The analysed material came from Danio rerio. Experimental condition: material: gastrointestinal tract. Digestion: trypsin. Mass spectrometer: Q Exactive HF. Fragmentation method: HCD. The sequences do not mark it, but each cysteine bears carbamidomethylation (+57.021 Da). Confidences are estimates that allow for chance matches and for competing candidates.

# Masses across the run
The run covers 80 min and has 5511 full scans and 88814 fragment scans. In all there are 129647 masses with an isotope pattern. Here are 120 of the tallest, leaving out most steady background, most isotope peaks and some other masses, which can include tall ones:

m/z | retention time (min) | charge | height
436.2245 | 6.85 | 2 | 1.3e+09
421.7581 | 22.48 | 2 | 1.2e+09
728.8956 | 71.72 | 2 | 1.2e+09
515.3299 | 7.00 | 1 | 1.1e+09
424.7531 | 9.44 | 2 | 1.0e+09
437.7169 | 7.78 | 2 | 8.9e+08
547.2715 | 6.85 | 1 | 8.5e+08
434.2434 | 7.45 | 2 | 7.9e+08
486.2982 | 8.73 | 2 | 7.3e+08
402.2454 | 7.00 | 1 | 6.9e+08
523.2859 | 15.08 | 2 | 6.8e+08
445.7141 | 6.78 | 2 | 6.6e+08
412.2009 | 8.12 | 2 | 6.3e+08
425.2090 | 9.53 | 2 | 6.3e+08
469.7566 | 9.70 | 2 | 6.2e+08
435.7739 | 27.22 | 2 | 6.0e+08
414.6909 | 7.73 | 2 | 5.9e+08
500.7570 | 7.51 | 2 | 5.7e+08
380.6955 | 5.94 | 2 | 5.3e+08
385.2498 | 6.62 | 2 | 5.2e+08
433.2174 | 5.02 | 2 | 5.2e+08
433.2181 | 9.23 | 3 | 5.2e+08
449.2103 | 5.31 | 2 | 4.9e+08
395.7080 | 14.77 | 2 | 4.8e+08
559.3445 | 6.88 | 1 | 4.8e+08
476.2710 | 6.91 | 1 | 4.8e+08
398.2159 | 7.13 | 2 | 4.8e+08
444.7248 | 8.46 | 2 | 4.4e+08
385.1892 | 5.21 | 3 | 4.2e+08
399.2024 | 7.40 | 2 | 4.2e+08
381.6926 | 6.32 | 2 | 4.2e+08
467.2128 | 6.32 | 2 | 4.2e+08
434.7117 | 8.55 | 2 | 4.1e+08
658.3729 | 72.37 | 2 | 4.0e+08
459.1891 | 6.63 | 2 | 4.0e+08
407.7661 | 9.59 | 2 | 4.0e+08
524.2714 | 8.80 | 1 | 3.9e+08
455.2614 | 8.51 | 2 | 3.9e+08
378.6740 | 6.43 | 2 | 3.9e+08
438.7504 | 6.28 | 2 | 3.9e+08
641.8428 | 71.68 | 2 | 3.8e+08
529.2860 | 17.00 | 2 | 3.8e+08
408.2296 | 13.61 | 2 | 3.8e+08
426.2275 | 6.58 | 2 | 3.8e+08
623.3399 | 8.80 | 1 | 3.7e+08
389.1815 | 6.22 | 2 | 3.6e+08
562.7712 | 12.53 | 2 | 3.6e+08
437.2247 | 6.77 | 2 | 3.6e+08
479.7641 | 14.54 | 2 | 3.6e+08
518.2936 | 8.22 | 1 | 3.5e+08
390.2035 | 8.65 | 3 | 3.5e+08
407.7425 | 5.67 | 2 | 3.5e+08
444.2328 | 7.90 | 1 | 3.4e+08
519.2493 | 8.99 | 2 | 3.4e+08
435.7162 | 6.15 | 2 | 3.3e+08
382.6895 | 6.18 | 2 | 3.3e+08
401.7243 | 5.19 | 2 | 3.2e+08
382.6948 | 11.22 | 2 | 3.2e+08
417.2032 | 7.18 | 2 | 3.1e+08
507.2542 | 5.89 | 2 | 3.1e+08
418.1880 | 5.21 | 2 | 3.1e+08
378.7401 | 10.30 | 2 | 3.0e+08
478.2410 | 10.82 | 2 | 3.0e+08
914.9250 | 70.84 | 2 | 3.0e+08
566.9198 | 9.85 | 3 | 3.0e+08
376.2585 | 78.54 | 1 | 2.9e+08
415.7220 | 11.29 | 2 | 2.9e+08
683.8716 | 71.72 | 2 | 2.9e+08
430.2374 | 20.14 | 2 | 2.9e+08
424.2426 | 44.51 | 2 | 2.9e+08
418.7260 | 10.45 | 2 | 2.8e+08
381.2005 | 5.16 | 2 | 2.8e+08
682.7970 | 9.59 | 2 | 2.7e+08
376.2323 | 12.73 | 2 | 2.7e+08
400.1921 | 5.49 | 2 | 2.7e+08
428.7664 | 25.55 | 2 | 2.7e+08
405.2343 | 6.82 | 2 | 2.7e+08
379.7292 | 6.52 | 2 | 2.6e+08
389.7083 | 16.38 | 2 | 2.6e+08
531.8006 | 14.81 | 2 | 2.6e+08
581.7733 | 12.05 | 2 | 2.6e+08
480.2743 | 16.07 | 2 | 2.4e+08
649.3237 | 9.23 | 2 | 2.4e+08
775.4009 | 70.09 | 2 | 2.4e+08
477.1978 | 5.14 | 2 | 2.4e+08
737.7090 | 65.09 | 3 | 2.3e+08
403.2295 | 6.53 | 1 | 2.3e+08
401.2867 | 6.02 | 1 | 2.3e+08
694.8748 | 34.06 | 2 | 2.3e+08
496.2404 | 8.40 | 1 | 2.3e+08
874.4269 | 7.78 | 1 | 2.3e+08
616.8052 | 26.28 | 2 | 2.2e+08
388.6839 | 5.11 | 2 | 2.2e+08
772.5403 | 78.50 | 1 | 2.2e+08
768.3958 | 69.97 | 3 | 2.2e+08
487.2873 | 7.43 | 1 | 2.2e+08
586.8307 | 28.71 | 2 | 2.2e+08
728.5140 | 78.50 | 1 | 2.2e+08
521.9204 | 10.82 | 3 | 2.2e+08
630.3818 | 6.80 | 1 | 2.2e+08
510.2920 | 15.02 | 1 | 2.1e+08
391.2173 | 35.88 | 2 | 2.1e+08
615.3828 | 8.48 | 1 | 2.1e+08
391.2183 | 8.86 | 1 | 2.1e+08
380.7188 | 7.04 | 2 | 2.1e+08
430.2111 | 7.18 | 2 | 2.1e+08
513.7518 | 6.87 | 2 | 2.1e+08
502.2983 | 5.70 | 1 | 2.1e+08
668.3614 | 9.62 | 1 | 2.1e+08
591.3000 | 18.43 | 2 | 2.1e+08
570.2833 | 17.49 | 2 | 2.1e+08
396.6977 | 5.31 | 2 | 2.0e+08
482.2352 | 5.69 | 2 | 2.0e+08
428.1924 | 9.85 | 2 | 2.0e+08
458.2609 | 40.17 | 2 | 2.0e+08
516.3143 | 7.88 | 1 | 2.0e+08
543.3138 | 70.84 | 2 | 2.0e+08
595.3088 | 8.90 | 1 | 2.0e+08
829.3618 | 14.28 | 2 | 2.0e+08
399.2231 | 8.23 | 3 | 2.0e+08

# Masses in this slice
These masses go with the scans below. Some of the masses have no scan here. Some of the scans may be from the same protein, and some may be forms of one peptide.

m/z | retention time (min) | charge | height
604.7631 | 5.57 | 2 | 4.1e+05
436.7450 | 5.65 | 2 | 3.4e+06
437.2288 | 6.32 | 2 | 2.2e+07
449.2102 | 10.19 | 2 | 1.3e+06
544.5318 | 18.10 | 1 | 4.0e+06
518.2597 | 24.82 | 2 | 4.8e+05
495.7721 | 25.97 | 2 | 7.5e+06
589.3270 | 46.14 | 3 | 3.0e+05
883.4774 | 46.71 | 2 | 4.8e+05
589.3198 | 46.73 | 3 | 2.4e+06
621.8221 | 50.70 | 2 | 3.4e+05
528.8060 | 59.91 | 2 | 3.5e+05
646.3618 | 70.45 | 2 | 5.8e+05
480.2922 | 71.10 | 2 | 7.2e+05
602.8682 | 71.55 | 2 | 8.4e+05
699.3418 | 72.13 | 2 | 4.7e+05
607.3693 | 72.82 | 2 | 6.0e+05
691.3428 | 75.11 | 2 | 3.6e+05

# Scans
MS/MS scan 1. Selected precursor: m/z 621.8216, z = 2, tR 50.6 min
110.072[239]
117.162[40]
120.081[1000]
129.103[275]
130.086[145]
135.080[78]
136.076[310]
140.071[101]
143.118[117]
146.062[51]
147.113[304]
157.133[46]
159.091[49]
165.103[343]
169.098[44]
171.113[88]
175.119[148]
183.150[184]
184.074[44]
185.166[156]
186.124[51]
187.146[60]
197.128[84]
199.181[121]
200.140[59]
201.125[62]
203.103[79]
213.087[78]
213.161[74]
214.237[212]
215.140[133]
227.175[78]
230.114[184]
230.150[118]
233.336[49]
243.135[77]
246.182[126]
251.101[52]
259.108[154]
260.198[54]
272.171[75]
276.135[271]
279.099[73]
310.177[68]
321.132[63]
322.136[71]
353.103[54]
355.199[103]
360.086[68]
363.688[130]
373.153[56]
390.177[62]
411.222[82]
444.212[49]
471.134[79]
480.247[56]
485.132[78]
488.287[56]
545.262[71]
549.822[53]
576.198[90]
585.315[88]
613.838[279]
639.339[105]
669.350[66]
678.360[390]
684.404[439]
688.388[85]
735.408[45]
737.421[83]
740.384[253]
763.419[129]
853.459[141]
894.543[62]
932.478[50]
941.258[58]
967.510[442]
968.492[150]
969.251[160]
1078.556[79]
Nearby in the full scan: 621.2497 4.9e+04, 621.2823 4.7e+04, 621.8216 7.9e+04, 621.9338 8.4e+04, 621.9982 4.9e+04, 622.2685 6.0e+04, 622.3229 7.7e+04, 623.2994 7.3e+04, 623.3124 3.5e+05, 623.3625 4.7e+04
Peak assignments:
120.081: immonium F
129.103: y1-H2O
130.086: y1-NH3
136.076: immonium Y
147.113: y1
259.108: b2-NH3
276.135: b2
310.177: y2
373.153: b3-NH3
390.177: b3
411.222: y3
444.212: internal NITD
639.339: y5
740.384: y6
853.459: y7
967.510: y8
1078.556: y9-NH3
Putative peptide: FQNITDLTYK (99%)
Protein: E3 ubiquitin-protein ligase rnf213-alpha (rnf213a, A0A0R4IBK5)

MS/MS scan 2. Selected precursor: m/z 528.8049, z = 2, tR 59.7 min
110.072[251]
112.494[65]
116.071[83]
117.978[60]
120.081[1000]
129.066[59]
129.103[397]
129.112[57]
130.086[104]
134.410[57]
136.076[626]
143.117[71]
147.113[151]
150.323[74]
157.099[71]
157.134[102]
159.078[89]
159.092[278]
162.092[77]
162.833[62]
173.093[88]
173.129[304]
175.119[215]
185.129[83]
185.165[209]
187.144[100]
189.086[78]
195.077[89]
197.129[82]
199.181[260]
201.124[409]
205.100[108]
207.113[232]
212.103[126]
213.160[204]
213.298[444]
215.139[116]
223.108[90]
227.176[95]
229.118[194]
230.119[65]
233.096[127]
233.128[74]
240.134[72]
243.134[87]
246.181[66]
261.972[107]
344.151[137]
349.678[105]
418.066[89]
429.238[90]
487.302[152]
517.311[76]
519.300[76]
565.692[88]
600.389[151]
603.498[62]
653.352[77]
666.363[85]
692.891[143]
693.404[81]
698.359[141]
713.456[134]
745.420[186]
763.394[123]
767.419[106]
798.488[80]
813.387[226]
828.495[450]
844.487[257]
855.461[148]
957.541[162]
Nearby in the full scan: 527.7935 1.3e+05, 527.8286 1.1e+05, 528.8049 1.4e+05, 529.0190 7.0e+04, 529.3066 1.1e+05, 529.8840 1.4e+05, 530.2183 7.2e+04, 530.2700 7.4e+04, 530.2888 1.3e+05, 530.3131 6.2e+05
Peak assignments:
175.119: y1
201.124: a2
229.118: b2
344.151: b3
487.302: y4
600.389: y5
698.359: b6
713.456: y6
828.495: y7
957.541: y8
Putative peptide: VEDLIQALR (99%)
Protein: FAS-associated death domain protein (fadd, A0A0R4IXF0)

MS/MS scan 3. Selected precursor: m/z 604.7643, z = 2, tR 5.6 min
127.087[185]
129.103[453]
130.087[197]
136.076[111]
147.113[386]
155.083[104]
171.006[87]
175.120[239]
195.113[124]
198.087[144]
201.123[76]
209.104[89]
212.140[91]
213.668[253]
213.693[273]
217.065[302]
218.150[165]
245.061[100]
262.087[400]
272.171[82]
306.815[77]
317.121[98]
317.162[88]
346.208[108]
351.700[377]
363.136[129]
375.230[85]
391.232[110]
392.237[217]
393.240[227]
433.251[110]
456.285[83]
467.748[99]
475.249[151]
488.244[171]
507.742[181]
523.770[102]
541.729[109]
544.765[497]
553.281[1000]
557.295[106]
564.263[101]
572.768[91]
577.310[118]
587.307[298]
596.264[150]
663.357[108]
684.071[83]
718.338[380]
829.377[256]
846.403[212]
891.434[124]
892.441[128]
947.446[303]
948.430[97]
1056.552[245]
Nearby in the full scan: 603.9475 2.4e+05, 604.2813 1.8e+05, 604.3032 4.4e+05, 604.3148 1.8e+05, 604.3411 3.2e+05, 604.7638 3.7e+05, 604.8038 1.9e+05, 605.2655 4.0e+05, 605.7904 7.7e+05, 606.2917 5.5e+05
Peak assignments:
129.103: y1-H2O
130.087: y1-NH3
147.113: y1
198.087: b2-CH4SO
201.123: y2-NH3
218.150: y2
245.061: b2-NH3
262.087: b2
346.208: y3
363.136: b3
475.249: y4
572.768: precursor-CH4SO++
718.338: y6
829.377: y7-NH3
846.403: y7
947.446: y8
Putative peptide: M(+15.99)NTQDQEQAK (99%)
Protein: RNA helicase aquarius isoform X1 (aqr, A0AC58HMG0)

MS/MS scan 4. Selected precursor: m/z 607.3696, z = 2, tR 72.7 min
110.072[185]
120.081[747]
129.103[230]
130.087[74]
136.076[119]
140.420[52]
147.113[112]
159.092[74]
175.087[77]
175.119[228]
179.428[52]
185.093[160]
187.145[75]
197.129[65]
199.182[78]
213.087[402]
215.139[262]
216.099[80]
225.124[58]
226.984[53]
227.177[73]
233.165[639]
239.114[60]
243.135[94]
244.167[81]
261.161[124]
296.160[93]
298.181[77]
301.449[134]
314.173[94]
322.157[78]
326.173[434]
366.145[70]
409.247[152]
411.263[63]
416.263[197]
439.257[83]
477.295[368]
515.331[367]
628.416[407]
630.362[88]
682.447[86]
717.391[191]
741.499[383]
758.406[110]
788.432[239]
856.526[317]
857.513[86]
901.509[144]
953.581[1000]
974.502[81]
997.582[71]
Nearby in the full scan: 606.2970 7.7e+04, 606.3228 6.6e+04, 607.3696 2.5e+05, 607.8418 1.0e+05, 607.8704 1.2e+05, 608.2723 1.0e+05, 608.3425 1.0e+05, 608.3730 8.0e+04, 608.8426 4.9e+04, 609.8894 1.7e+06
Peak assignments:
120.081: immonium F
175.119: y1
185.093: internal PD-CO
199.182: internal IL-CO
213.087: internal PD
227.177: internal IL
233.165: a2
261.161: b2
326.173: internal LPD
416.263: y3
439.257: internal LPDI
477.295: y8++
515.331: y4
628.416: y5
741.499: y6
856.526: y7
953.581: y8
Putative peptide: FLPDILVLQR (99%)
Protein: E3 ubiquitin-protein ligase rnf213-alpha (rnf213a, A0A0R4IBK5)

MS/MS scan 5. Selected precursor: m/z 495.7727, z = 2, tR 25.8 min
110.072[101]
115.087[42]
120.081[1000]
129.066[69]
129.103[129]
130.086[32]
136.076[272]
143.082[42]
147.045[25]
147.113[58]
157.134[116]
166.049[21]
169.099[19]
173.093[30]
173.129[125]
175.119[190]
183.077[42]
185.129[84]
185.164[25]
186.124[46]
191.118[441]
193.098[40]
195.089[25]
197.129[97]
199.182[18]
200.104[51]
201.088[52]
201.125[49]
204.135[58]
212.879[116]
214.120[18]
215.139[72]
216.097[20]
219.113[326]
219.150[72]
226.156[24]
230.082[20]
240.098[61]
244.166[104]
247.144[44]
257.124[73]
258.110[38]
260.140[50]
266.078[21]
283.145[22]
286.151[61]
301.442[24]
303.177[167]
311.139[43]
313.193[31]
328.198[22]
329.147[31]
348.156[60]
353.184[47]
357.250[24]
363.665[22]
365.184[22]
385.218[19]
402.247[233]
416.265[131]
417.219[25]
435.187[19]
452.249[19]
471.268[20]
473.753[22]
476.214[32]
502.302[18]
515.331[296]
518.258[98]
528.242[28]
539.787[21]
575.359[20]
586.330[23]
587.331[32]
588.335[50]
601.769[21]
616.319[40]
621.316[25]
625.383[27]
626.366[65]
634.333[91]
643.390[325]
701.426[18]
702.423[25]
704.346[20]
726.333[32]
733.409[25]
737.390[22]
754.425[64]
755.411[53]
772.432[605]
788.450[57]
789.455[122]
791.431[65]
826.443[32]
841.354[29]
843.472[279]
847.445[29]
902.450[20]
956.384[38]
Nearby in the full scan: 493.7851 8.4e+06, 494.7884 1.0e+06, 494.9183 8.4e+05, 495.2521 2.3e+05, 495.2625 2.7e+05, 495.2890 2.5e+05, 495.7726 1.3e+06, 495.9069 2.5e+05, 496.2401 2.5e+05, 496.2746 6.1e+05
Peak assignments:
120.081: immonium F
173.093: internal AE-CO
175.119: y1
183.077: internal AE-H2O
191.118: a2
201.088: internal AE
219.113: b2
240.098: internal EQ-H2O
258.110: internal EQ
286.151: y2-NH3
303.177: y2
329.147: internal AEQ
348.156: b3
385.218: y3-NH3
402.247: y3
476.214: b4
515.331: y4
626.366: y5-NH3
643.390: y5
754.425: y6-H2O
755.411: y6-NH3
772.432: y6
826.443: y7-NH3
843.472: y7
Putative peptide: FAEQLVQR (99%)
Protein: 7-alpha-hydroxycholest-4-en-3-one 12-alpha-hydroxylase (cyp8b1.1, Q6AZW0)

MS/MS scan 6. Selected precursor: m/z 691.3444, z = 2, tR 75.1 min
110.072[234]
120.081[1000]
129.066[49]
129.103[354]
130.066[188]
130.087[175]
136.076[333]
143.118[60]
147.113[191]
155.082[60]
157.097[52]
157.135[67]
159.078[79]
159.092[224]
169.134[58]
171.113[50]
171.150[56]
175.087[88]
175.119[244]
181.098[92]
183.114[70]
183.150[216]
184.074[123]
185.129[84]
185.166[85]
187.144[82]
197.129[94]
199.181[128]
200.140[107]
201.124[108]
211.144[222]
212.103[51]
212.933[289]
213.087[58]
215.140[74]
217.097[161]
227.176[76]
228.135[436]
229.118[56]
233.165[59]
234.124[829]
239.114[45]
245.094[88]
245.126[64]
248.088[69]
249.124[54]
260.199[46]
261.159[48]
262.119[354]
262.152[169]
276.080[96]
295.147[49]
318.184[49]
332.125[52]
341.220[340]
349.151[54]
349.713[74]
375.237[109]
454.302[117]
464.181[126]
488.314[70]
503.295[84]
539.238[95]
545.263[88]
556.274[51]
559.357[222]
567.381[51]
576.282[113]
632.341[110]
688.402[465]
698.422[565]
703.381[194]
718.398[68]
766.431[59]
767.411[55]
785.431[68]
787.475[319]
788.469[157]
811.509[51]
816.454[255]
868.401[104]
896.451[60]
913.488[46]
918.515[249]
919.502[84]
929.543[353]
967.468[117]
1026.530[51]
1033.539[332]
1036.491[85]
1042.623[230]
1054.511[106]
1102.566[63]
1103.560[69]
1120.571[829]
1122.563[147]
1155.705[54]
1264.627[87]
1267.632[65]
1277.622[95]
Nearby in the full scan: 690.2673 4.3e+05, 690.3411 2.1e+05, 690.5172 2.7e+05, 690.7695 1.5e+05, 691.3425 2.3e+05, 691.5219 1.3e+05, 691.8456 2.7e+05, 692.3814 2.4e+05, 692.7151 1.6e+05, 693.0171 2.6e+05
Peak assignments:
120.081: immonium F
175.119: y1
234.124: a2
245.094: b2-NH3
245.126: y2-NH3
262.119: b2
262.152: y2
332.125: b3-NH3
349.151: b3
375.237: y3
464.181: b4
488.314: y4
559.357: y5
688.402: y6
787.475: y7
918.515: y8
1033.539: y9
1102.566: y10-H2O
1103.560: y10-NH3
1120.571: y10
1267.632: y11
Putative peptide: NFSDMVEALISR (99%)
Protein: a variant or close relative of E3 ubiquitin-protein ligase rnf213-alpha (rnf213a, A0A0R4IBK5)

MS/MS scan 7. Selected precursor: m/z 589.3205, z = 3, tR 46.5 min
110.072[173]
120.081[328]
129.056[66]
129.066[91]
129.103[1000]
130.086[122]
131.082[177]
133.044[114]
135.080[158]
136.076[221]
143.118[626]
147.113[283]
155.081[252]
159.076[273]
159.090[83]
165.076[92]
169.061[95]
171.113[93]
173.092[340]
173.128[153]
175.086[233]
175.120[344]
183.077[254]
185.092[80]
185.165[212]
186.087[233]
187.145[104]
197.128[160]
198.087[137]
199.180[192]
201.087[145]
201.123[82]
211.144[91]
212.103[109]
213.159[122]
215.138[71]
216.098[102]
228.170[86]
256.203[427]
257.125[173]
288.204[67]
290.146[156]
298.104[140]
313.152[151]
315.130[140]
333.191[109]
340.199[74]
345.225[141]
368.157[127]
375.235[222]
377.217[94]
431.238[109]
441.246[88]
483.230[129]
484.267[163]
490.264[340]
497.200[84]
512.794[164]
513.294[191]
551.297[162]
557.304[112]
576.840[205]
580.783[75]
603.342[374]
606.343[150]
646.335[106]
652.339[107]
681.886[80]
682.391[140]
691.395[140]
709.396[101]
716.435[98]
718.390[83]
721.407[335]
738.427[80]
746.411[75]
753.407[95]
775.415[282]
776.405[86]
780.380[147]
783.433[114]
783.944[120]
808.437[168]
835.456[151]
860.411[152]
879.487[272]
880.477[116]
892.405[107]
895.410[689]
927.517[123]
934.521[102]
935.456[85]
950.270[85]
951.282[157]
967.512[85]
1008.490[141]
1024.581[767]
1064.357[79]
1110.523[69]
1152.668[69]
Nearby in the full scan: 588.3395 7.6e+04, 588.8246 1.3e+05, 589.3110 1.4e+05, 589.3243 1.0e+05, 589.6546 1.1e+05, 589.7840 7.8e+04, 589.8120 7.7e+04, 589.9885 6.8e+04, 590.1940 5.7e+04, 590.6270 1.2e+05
Peak assignments:
173.092: a2
175.120: y1
183.077: b2-H2O
201.087: b2
212.103: internal PGG
257.125: internal AGQ
315.130: internal GQE
340.199: internal KPGG
368.157: b4-H2O
375.235: y3
490.264: y4
497.200: b5-H2O
512.794: y10++
513.294: y10++ 13C
576.840: y11++
603.342: y5
681.886: y13-H2O++
682.391: y13-NH3++
716.435: y6
746.411: y14-NH3++
783.433: y15++
927.517: y9
935.456: b10-H2O
1024.581: y10
1152.668: y11
Putative peptide: EAGQEVKPGGPLIDLSR (99%)
Protein: 7-alpha-hydroxycholest-4-en-3-one 12-alpha-hydroxylase (cyp8b1.1, Q6AZW0)

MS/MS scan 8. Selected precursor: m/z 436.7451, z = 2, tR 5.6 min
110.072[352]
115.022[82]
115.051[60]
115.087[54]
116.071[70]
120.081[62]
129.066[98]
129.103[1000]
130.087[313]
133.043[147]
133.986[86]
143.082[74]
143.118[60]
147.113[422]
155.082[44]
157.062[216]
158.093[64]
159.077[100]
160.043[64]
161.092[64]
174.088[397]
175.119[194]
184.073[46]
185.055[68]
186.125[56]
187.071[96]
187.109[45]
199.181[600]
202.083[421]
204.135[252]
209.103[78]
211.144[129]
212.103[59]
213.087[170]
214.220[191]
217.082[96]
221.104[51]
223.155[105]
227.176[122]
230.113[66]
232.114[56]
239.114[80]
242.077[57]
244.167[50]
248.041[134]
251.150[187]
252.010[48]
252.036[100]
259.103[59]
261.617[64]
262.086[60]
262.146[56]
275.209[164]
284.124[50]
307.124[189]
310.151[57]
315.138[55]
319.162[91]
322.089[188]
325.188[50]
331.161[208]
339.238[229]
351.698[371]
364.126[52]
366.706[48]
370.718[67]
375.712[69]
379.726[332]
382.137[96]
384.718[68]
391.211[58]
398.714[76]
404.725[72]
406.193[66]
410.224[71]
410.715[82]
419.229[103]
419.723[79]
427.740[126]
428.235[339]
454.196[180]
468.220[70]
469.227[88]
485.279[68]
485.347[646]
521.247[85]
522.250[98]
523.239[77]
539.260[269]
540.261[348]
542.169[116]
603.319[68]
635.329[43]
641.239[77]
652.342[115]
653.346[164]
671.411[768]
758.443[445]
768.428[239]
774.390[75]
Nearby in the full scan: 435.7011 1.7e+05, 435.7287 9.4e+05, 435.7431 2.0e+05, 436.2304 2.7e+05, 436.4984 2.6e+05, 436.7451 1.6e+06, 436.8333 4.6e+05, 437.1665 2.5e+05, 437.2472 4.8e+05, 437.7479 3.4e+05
Peak assignments:
129.103: y1-H2O
130.087: y1-NH3
147.113: y1
174.088: a2
184.073: b2-H2O
185.055: b2-NH3
202.083: b2
242.077: b3-NH3
259.103: b3
275.209: y2
284.124: internal GEP
339.238: internal PLK
370.718: y7-H2O++
379.726: y7++
427.740: precursor-H2O++
428.235: precursor-NH3++
485.347: y4
671.411: y6
758.443: y7
Putative peptide: NSGEPLKK (99%)
Protein: E3 ubiquitin-protein ligase rnf213-alpha (rnf213a, A0A0R4IBK5)

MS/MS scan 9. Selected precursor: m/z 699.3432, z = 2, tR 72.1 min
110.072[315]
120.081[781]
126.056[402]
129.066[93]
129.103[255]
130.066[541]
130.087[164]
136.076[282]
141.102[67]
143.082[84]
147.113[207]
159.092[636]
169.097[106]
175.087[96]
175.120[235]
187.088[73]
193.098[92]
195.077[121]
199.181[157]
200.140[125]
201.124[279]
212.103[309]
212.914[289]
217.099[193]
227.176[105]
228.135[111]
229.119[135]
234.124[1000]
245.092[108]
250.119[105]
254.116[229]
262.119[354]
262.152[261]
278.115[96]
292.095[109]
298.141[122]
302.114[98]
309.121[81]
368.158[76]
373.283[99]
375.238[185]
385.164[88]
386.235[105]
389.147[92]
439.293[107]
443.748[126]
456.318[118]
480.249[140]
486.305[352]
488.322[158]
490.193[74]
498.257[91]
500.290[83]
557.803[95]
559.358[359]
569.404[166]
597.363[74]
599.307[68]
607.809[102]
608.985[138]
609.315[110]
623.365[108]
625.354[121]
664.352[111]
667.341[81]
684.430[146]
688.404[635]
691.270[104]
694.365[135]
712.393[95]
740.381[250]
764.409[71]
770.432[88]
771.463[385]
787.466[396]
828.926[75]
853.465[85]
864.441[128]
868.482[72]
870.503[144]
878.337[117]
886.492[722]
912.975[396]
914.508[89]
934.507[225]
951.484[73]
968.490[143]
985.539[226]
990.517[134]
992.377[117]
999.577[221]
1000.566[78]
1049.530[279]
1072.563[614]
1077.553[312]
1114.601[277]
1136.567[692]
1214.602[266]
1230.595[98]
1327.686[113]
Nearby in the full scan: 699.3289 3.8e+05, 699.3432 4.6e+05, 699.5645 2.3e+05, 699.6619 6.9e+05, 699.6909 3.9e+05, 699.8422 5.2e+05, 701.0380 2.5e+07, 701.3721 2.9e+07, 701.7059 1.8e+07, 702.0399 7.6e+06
Against scan 6, the neutral mass is about 16.00 Da heavier. Recurring here: that scan's b2, y1, y2, y3, y4, y5, y6 and y7. Moved by the same mass: scan 6's y8 to 934.507, y9 to 1049.530, y10 to 1136.567.
Peak assignments:
120.081: immonium F
175.120: y1
234.124: a2
245.092: b2-NH3
262.119: b2
262.152: y2
375.238: y3
488.322: y4
559.358: y5
667.341: precursor-CH4SO++
688.404: y6
770.432: y7-NH3
787.466: y7
870.503: y8-CH4SO
934.507: y8
985.539: y9-CH4SO
1049.530: y9
1072.563: y10-CH4SO
1136.567: y10
Putative peptide: NFSDM(+15.99)VEALISR (99%)
Protein: a variant or close relative of E3 ubiquitin-protein ligase rnf213-alpha (rnf213a, A0A0R4IBK5)

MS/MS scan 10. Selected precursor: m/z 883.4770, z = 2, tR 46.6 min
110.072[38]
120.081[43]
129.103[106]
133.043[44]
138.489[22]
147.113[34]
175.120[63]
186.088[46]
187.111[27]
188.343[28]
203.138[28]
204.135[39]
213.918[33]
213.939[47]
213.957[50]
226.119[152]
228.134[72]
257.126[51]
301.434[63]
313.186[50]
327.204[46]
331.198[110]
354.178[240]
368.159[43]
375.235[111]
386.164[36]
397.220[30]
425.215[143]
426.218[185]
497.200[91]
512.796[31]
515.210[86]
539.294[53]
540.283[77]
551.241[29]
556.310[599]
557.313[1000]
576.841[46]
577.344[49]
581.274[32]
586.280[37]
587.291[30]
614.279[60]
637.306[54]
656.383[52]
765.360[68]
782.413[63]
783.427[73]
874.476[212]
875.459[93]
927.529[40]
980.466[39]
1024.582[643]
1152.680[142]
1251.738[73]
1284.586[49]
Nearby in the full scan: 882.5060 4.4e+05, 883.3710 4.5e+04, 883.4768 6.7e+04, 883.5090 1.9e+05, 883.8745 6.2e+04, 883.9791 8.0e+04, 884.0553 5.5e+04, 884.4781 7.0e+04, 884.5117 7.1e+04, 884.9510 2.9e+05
Same neutral mass as scan 7, at another charge and at about the same time. Shared peaks include scan 7's y1, y3, y9, y10, y10++, y11, y11++ and y15++.
Peak assignments:
175.120: y1
257.126: internal AGQ
368.159: b4-H2O
375.235: y3
386.164: b4
497.200: b5-H2O
512.796: y10++
515.210: b5
576.841: y11++
577.344: y11++ 13C
586.280: a6
614.279: b6
783.427: y15++
874.476: precursor-H2O++
927.529: y9
1024.582: y10
1152.680: y11
1251.738: y12
Putative peptide: EAGQEVKPGGPLIDLSR (99%)
Protein: 7-alpha-hydroxycholest-4-en-3-one 12-alpha-hydroxylase (cyp8b1.1, Q6AZW0)

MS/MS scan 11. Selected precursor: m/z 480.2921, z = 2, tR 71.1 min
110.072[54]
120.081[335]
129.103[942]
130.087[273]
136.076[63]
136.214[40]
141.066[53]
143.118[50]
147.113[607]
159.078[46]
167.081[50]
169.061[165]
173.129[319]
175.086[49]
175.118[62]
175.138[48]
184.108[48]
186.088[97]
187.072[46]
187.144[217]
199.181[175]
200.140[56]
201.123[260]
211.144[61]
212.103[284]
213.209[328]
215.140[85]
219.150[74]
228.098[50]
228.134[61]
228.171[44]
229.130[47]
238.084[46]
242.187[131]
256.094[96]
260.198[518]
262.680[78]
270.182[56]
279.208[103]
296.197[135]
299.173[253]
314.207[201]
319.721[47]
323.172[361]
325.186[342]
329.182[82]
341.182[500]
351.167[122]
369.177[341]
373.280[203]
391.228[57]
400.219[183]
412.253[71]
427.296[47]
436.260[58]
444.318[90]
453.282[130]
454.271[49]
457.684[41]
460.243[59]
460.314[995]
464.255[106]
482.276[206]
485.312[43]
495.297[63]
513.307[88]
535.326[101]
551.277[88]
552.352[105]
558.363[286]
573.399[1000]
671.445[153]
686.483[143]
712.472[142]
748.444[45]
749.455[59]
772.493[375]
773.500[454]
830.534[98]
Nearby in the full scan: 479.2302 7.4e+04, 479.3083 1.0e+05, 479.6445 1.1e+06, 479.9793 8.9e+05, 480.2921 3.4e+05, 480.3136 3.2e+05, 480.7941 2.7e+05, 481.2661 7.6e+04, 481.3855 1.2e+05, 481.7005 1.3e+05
Peak assignments:
129.103: y1-H2O
130.087: y1-NH3
147.113: y1
159.078: a2
169.061: b2-H2O
187.072: b2
242.187: y2-H2O
256.094: b3-H2O
260.198: y2
296.197: internal SLL-H2O
314.207: internal SLL
369.177: b4-H2O
373.280: y3
460.314: y4
573.399: y5
686.483: y6
830.534: y8
Putative peptide: EGSLLSLLK (99%)
Protein: Probable serine/threonine-protein kinase pats1 isoform X2 (si:ch211-210p4.6, A0AC58G0X4)

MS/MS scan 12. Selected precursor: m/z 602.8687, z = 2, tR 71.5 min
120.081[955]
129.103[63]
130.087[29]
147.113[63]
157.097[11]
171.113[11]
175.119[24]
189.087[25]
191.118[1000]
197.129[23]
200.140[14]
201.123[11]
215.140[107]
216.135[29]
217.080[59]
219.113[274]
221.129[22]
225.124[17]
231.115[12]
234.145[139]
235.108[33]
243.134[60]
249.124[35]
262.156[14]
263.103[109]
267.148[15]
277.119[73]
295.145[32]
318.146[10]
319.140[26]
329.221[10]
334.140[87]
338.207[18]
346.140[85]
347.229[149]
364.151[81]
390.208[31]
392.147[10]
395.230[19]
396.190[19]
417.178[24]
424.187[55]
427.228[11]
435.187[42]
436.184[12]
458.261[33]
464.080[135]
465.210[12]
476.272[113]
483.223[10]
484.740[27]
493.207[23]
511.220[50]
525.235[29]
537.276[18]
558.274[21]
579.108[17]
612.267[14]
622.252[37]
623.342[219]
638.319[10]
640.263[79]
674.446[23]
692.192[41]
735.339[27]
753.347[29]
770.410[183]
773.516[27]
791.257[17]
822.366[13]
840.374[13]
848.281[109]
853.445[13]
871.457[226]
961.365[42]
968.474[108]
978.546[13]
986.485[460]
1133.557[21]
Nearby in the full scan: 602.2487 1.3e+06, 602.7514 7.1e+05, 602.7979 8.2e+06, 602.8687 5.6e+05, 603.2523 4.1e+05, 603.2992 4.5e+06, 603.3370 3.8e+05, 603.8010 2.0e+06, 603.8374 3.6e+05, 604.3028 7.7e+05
Peak assignments:
120.081: immonium F
129.103: y1-H2O
130.087: y1-NH3
147.113: y1
319.140: b3
674.446: y6
773.516: y7
Putative peptide: FGNLVSTIILK (65%) / VFIKQLEISK (5%) / other (30%)
The fragments do not clearly separate these candidates.
Protein: E3 ubiquitin-protein ligase rnf213-alpha (rnf213a, A0A0R4IBK5), if the peptide is right

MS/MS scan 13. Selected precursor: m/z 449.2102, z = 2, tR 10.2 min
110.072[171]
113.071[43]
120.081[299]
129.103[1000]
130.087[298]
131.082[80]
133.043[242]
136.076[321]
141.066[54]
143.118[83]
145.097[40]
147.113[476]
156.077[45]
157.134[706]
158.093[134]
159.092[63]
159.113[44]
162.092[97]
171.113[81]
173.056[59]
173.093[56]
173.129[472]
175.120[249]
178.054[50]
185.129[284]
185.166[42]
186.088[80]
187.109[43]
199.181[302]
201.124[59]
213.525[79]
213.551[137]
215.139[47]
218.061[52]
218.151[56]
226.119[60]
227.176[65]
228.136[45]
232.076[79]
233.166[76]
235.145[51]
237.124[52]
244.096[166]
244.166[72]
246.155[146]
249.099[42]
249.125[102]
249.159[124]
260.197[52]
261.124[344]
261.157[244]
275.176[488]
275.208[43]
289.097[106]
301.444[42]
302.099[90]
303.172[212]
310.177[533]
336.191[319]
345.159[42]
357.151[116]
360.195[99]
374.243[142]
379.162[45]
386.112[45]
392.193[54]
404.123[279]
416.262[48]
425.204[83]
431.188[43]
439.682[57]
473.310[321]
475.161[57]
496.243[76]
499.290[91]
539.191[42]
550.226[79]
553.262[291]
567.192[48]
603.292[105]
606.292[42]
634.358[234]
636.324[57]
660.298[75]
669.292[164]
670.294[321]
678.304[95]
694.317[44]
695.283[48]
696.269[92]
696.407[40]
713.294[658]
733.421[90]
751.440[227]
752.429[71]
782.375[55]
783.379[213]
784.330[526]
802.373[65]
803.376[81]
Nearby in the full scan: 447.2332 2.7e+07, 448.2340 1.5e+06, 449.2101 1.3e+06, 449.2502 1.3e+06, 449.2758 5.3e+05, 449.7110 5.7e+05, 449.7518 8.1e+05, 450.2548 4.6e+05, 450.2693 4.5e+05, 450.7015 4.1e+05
Peak assignments:
129.103: y1-H2O
130.087: y1-NH3
133.043: immonium C(cam)
136.076: immonium Y
147.113: y1
157.134: a2
185.129: b2
289.097: internal ACG
310.177: y2
345.159: b3
357.151: y6++
404.123: internal CGAD
425.204: y3
496.243: y4
553.262: y5
695.283: y6-H2O
696.269: y6-NH3
713.294: y6
784.330: y7
Putative peptide: LACGADYK (99%)
Protein: E3 ubiquitin-protein ligase rnf213-alpha (rnf213a, A0A0R4IBK5)

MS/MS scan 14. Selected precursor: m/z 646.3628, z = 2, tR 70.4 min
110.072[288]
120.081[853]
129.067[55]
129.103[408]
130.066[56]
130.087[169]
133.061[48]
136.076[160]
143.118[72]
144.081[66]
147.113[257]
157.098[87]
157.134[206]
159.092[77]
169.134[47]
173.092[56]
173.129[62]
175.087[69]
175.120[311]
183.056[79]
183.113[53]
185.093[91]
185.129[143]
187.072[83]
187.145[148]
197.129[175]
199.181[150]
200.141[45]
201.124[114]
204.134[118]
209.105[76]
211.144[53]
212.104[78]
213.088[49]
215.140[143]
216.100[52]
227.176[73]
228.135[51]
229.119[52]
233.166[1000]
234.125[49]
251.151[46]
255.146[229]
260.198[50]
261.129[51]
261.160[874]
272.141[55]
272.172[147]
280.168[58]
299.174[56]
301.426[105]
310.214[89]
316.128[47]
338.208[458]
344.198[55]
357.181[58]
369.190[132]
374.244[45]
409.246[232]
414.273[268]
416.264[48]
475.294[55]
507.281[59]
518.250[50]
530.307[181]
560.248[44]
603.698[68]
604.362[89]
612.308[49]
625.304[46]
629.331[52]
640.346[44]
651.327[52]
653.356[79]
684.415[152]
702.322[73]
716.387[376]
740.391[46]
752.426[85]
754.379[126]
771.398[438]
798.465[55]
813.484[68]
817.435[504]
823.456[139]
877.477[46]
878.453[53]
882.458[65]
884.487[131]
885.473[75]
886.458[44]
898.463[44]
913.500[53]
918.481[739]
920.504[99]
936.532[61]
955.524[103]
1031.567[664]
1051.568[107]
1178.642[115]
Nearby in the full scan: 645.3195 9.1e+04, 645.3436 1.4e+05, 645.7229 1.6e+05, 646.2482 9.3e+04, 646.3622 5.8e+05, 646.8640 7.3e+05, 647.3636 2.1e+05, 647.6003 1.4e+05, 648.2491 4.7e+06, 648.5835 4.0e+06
Peak assignments:
120.081: immonium F
159.092: immonium W
175.120: y1
187.145: internal LT-CO
197.129: internal LT-H2O
215.140: internal LT
233.166: a2
261.160: b2
374.244: b3
416.264: y3
475.294: b4
507.281: y8-H2O++
530.307: y4
716.387: y5
817.435: y6
918.481: y7
1031.567: y8
1178.642: y9
Putative peptide: IFLTTWNQIR (99%)
Protein: E3 ubiquitin-protein ligase rnf213-alpha (rnf213a, A0A0R4IBK5)

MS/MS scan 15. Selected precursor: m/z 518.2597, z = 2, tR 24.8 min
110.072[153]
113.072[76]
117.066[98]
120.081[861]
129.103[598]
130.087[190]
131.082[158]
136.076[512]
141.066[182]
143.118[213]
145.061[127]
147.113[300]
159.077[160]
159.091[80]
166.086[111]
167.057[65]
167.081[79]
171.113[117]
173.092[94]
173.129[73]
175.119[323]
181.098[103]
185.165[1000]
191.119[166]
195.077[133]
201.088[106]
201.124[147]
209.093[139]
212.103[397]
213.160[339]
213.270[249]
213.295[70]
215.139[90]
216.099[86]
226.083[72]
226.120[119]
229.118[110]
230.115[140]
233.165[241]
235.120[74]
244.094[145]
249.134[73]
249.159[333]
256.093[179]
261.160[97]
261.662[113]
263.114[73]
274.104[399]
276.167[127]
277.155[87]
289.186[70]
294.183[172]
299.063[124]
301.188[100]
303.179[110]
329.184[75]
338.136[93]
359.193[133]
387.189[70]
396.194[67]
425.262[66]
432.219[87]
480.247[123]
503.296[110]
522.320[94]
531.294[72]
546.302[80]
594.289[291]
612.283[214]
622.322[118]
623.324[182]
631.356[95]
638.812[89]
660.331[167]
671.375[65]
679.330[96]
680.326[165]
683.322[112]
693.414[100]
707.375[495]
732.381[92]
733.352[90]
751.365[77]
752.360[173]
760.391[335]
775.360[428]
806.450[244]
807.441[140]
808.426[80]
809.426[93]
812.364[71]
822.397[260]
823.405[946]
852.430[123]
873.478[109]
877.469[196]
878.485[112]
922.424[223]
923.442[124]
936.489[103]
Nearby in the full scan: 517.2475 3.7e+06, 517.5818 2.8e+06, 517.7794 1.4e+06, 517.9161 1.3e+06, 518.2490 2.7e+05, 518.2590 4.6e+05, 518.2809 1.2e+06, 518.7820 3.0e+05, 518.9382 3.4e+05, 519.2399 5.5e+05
Peak assignments:
120.081: immonium F
175.119: y1
233.165: a2
261.160: b2
303.179: y2
432.219: y3
531.294: y4
660.331: y5
775.360: y6
922.424: y7
Putative peptide: IFDEVEQR (99%)
Protein: DENN/MADD domain containing 2Da isoform X1 (dennd2da, A0AC58G895)
Likely co-fragmented peptide: VIAEGFEAAK (2+, m/z 517.78): y1 147.113, b2 213.160, y3 289.186, y6 622.322, y7 751.365, y8 822.397

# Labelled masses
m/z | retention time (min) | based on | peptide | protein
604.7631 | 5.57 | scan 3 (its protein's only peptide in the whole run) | M(+15.99)NTQDQEQAK | aqr (rests on one peptide)
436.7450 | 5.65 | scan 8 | NSGEPLKK | rnf213a
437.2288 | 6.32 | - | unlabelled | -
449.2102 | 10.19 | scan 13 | LACGADYK | rnf213a
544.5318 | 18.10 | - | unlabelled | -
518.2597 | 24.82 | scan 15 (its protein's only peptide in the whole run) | IFDEVEQR | dennd2da (rests on one peptide)
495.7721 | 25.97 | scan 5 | FAEQLVQR | cyp8b1.1
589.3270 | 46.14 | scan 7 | EAGQEVKPGGPLIDLSR | cyp8b1.1
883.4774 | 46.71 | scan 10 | EAGQEVKPGGPLIDLSR | cyp8b1.1
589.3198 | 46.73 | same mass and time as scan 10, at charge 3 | EAGQEVKPGGPLIDLSR | cyp8b1.1
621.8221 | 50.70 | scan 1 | FQNITDLTYK | rnf213a
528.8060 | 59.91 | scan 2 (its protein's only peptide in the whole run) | VEDLIQALR | fadd (rests on one peptide)
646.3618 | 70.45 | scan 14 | IFLTTWNQIR | rnf213a
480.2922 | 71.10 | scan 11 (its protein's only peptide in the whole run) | EGSLLSLLK | si:ch211-210p4.6 (rests on one peptide)
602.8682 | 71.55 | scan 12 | FGNLVSTIILK (uncertain) | rnf213a, if the peptide is right
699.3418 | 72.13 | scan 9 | NFSDM(+15.99)VEALISR | a variant or close relative of rnf213a
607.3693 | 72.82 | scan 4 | FLPDILVLQR | rnf213a
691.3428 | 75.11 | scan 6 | NFSDMVEALISR | a variant or close relative of rnf213a

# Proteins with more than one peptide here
- Scans 1, 4, 6, 8, 9, 13 and 14: 6 peptides of E3 ubiquitin-protein ligase rnf213-alpha (rnf213a, A0A0R4IBK5) or of its close relatives. Scan 12 may belong here too.
- Scans 5, 7 and 10: 2 peptides of 7-alpha-hydroxycholest-4-en-3-one 12-alpha-hydroxylase (cyp8b1.1, Q6AZW0). These scans cover residues 101-108 and 327-343 of its 510 residues.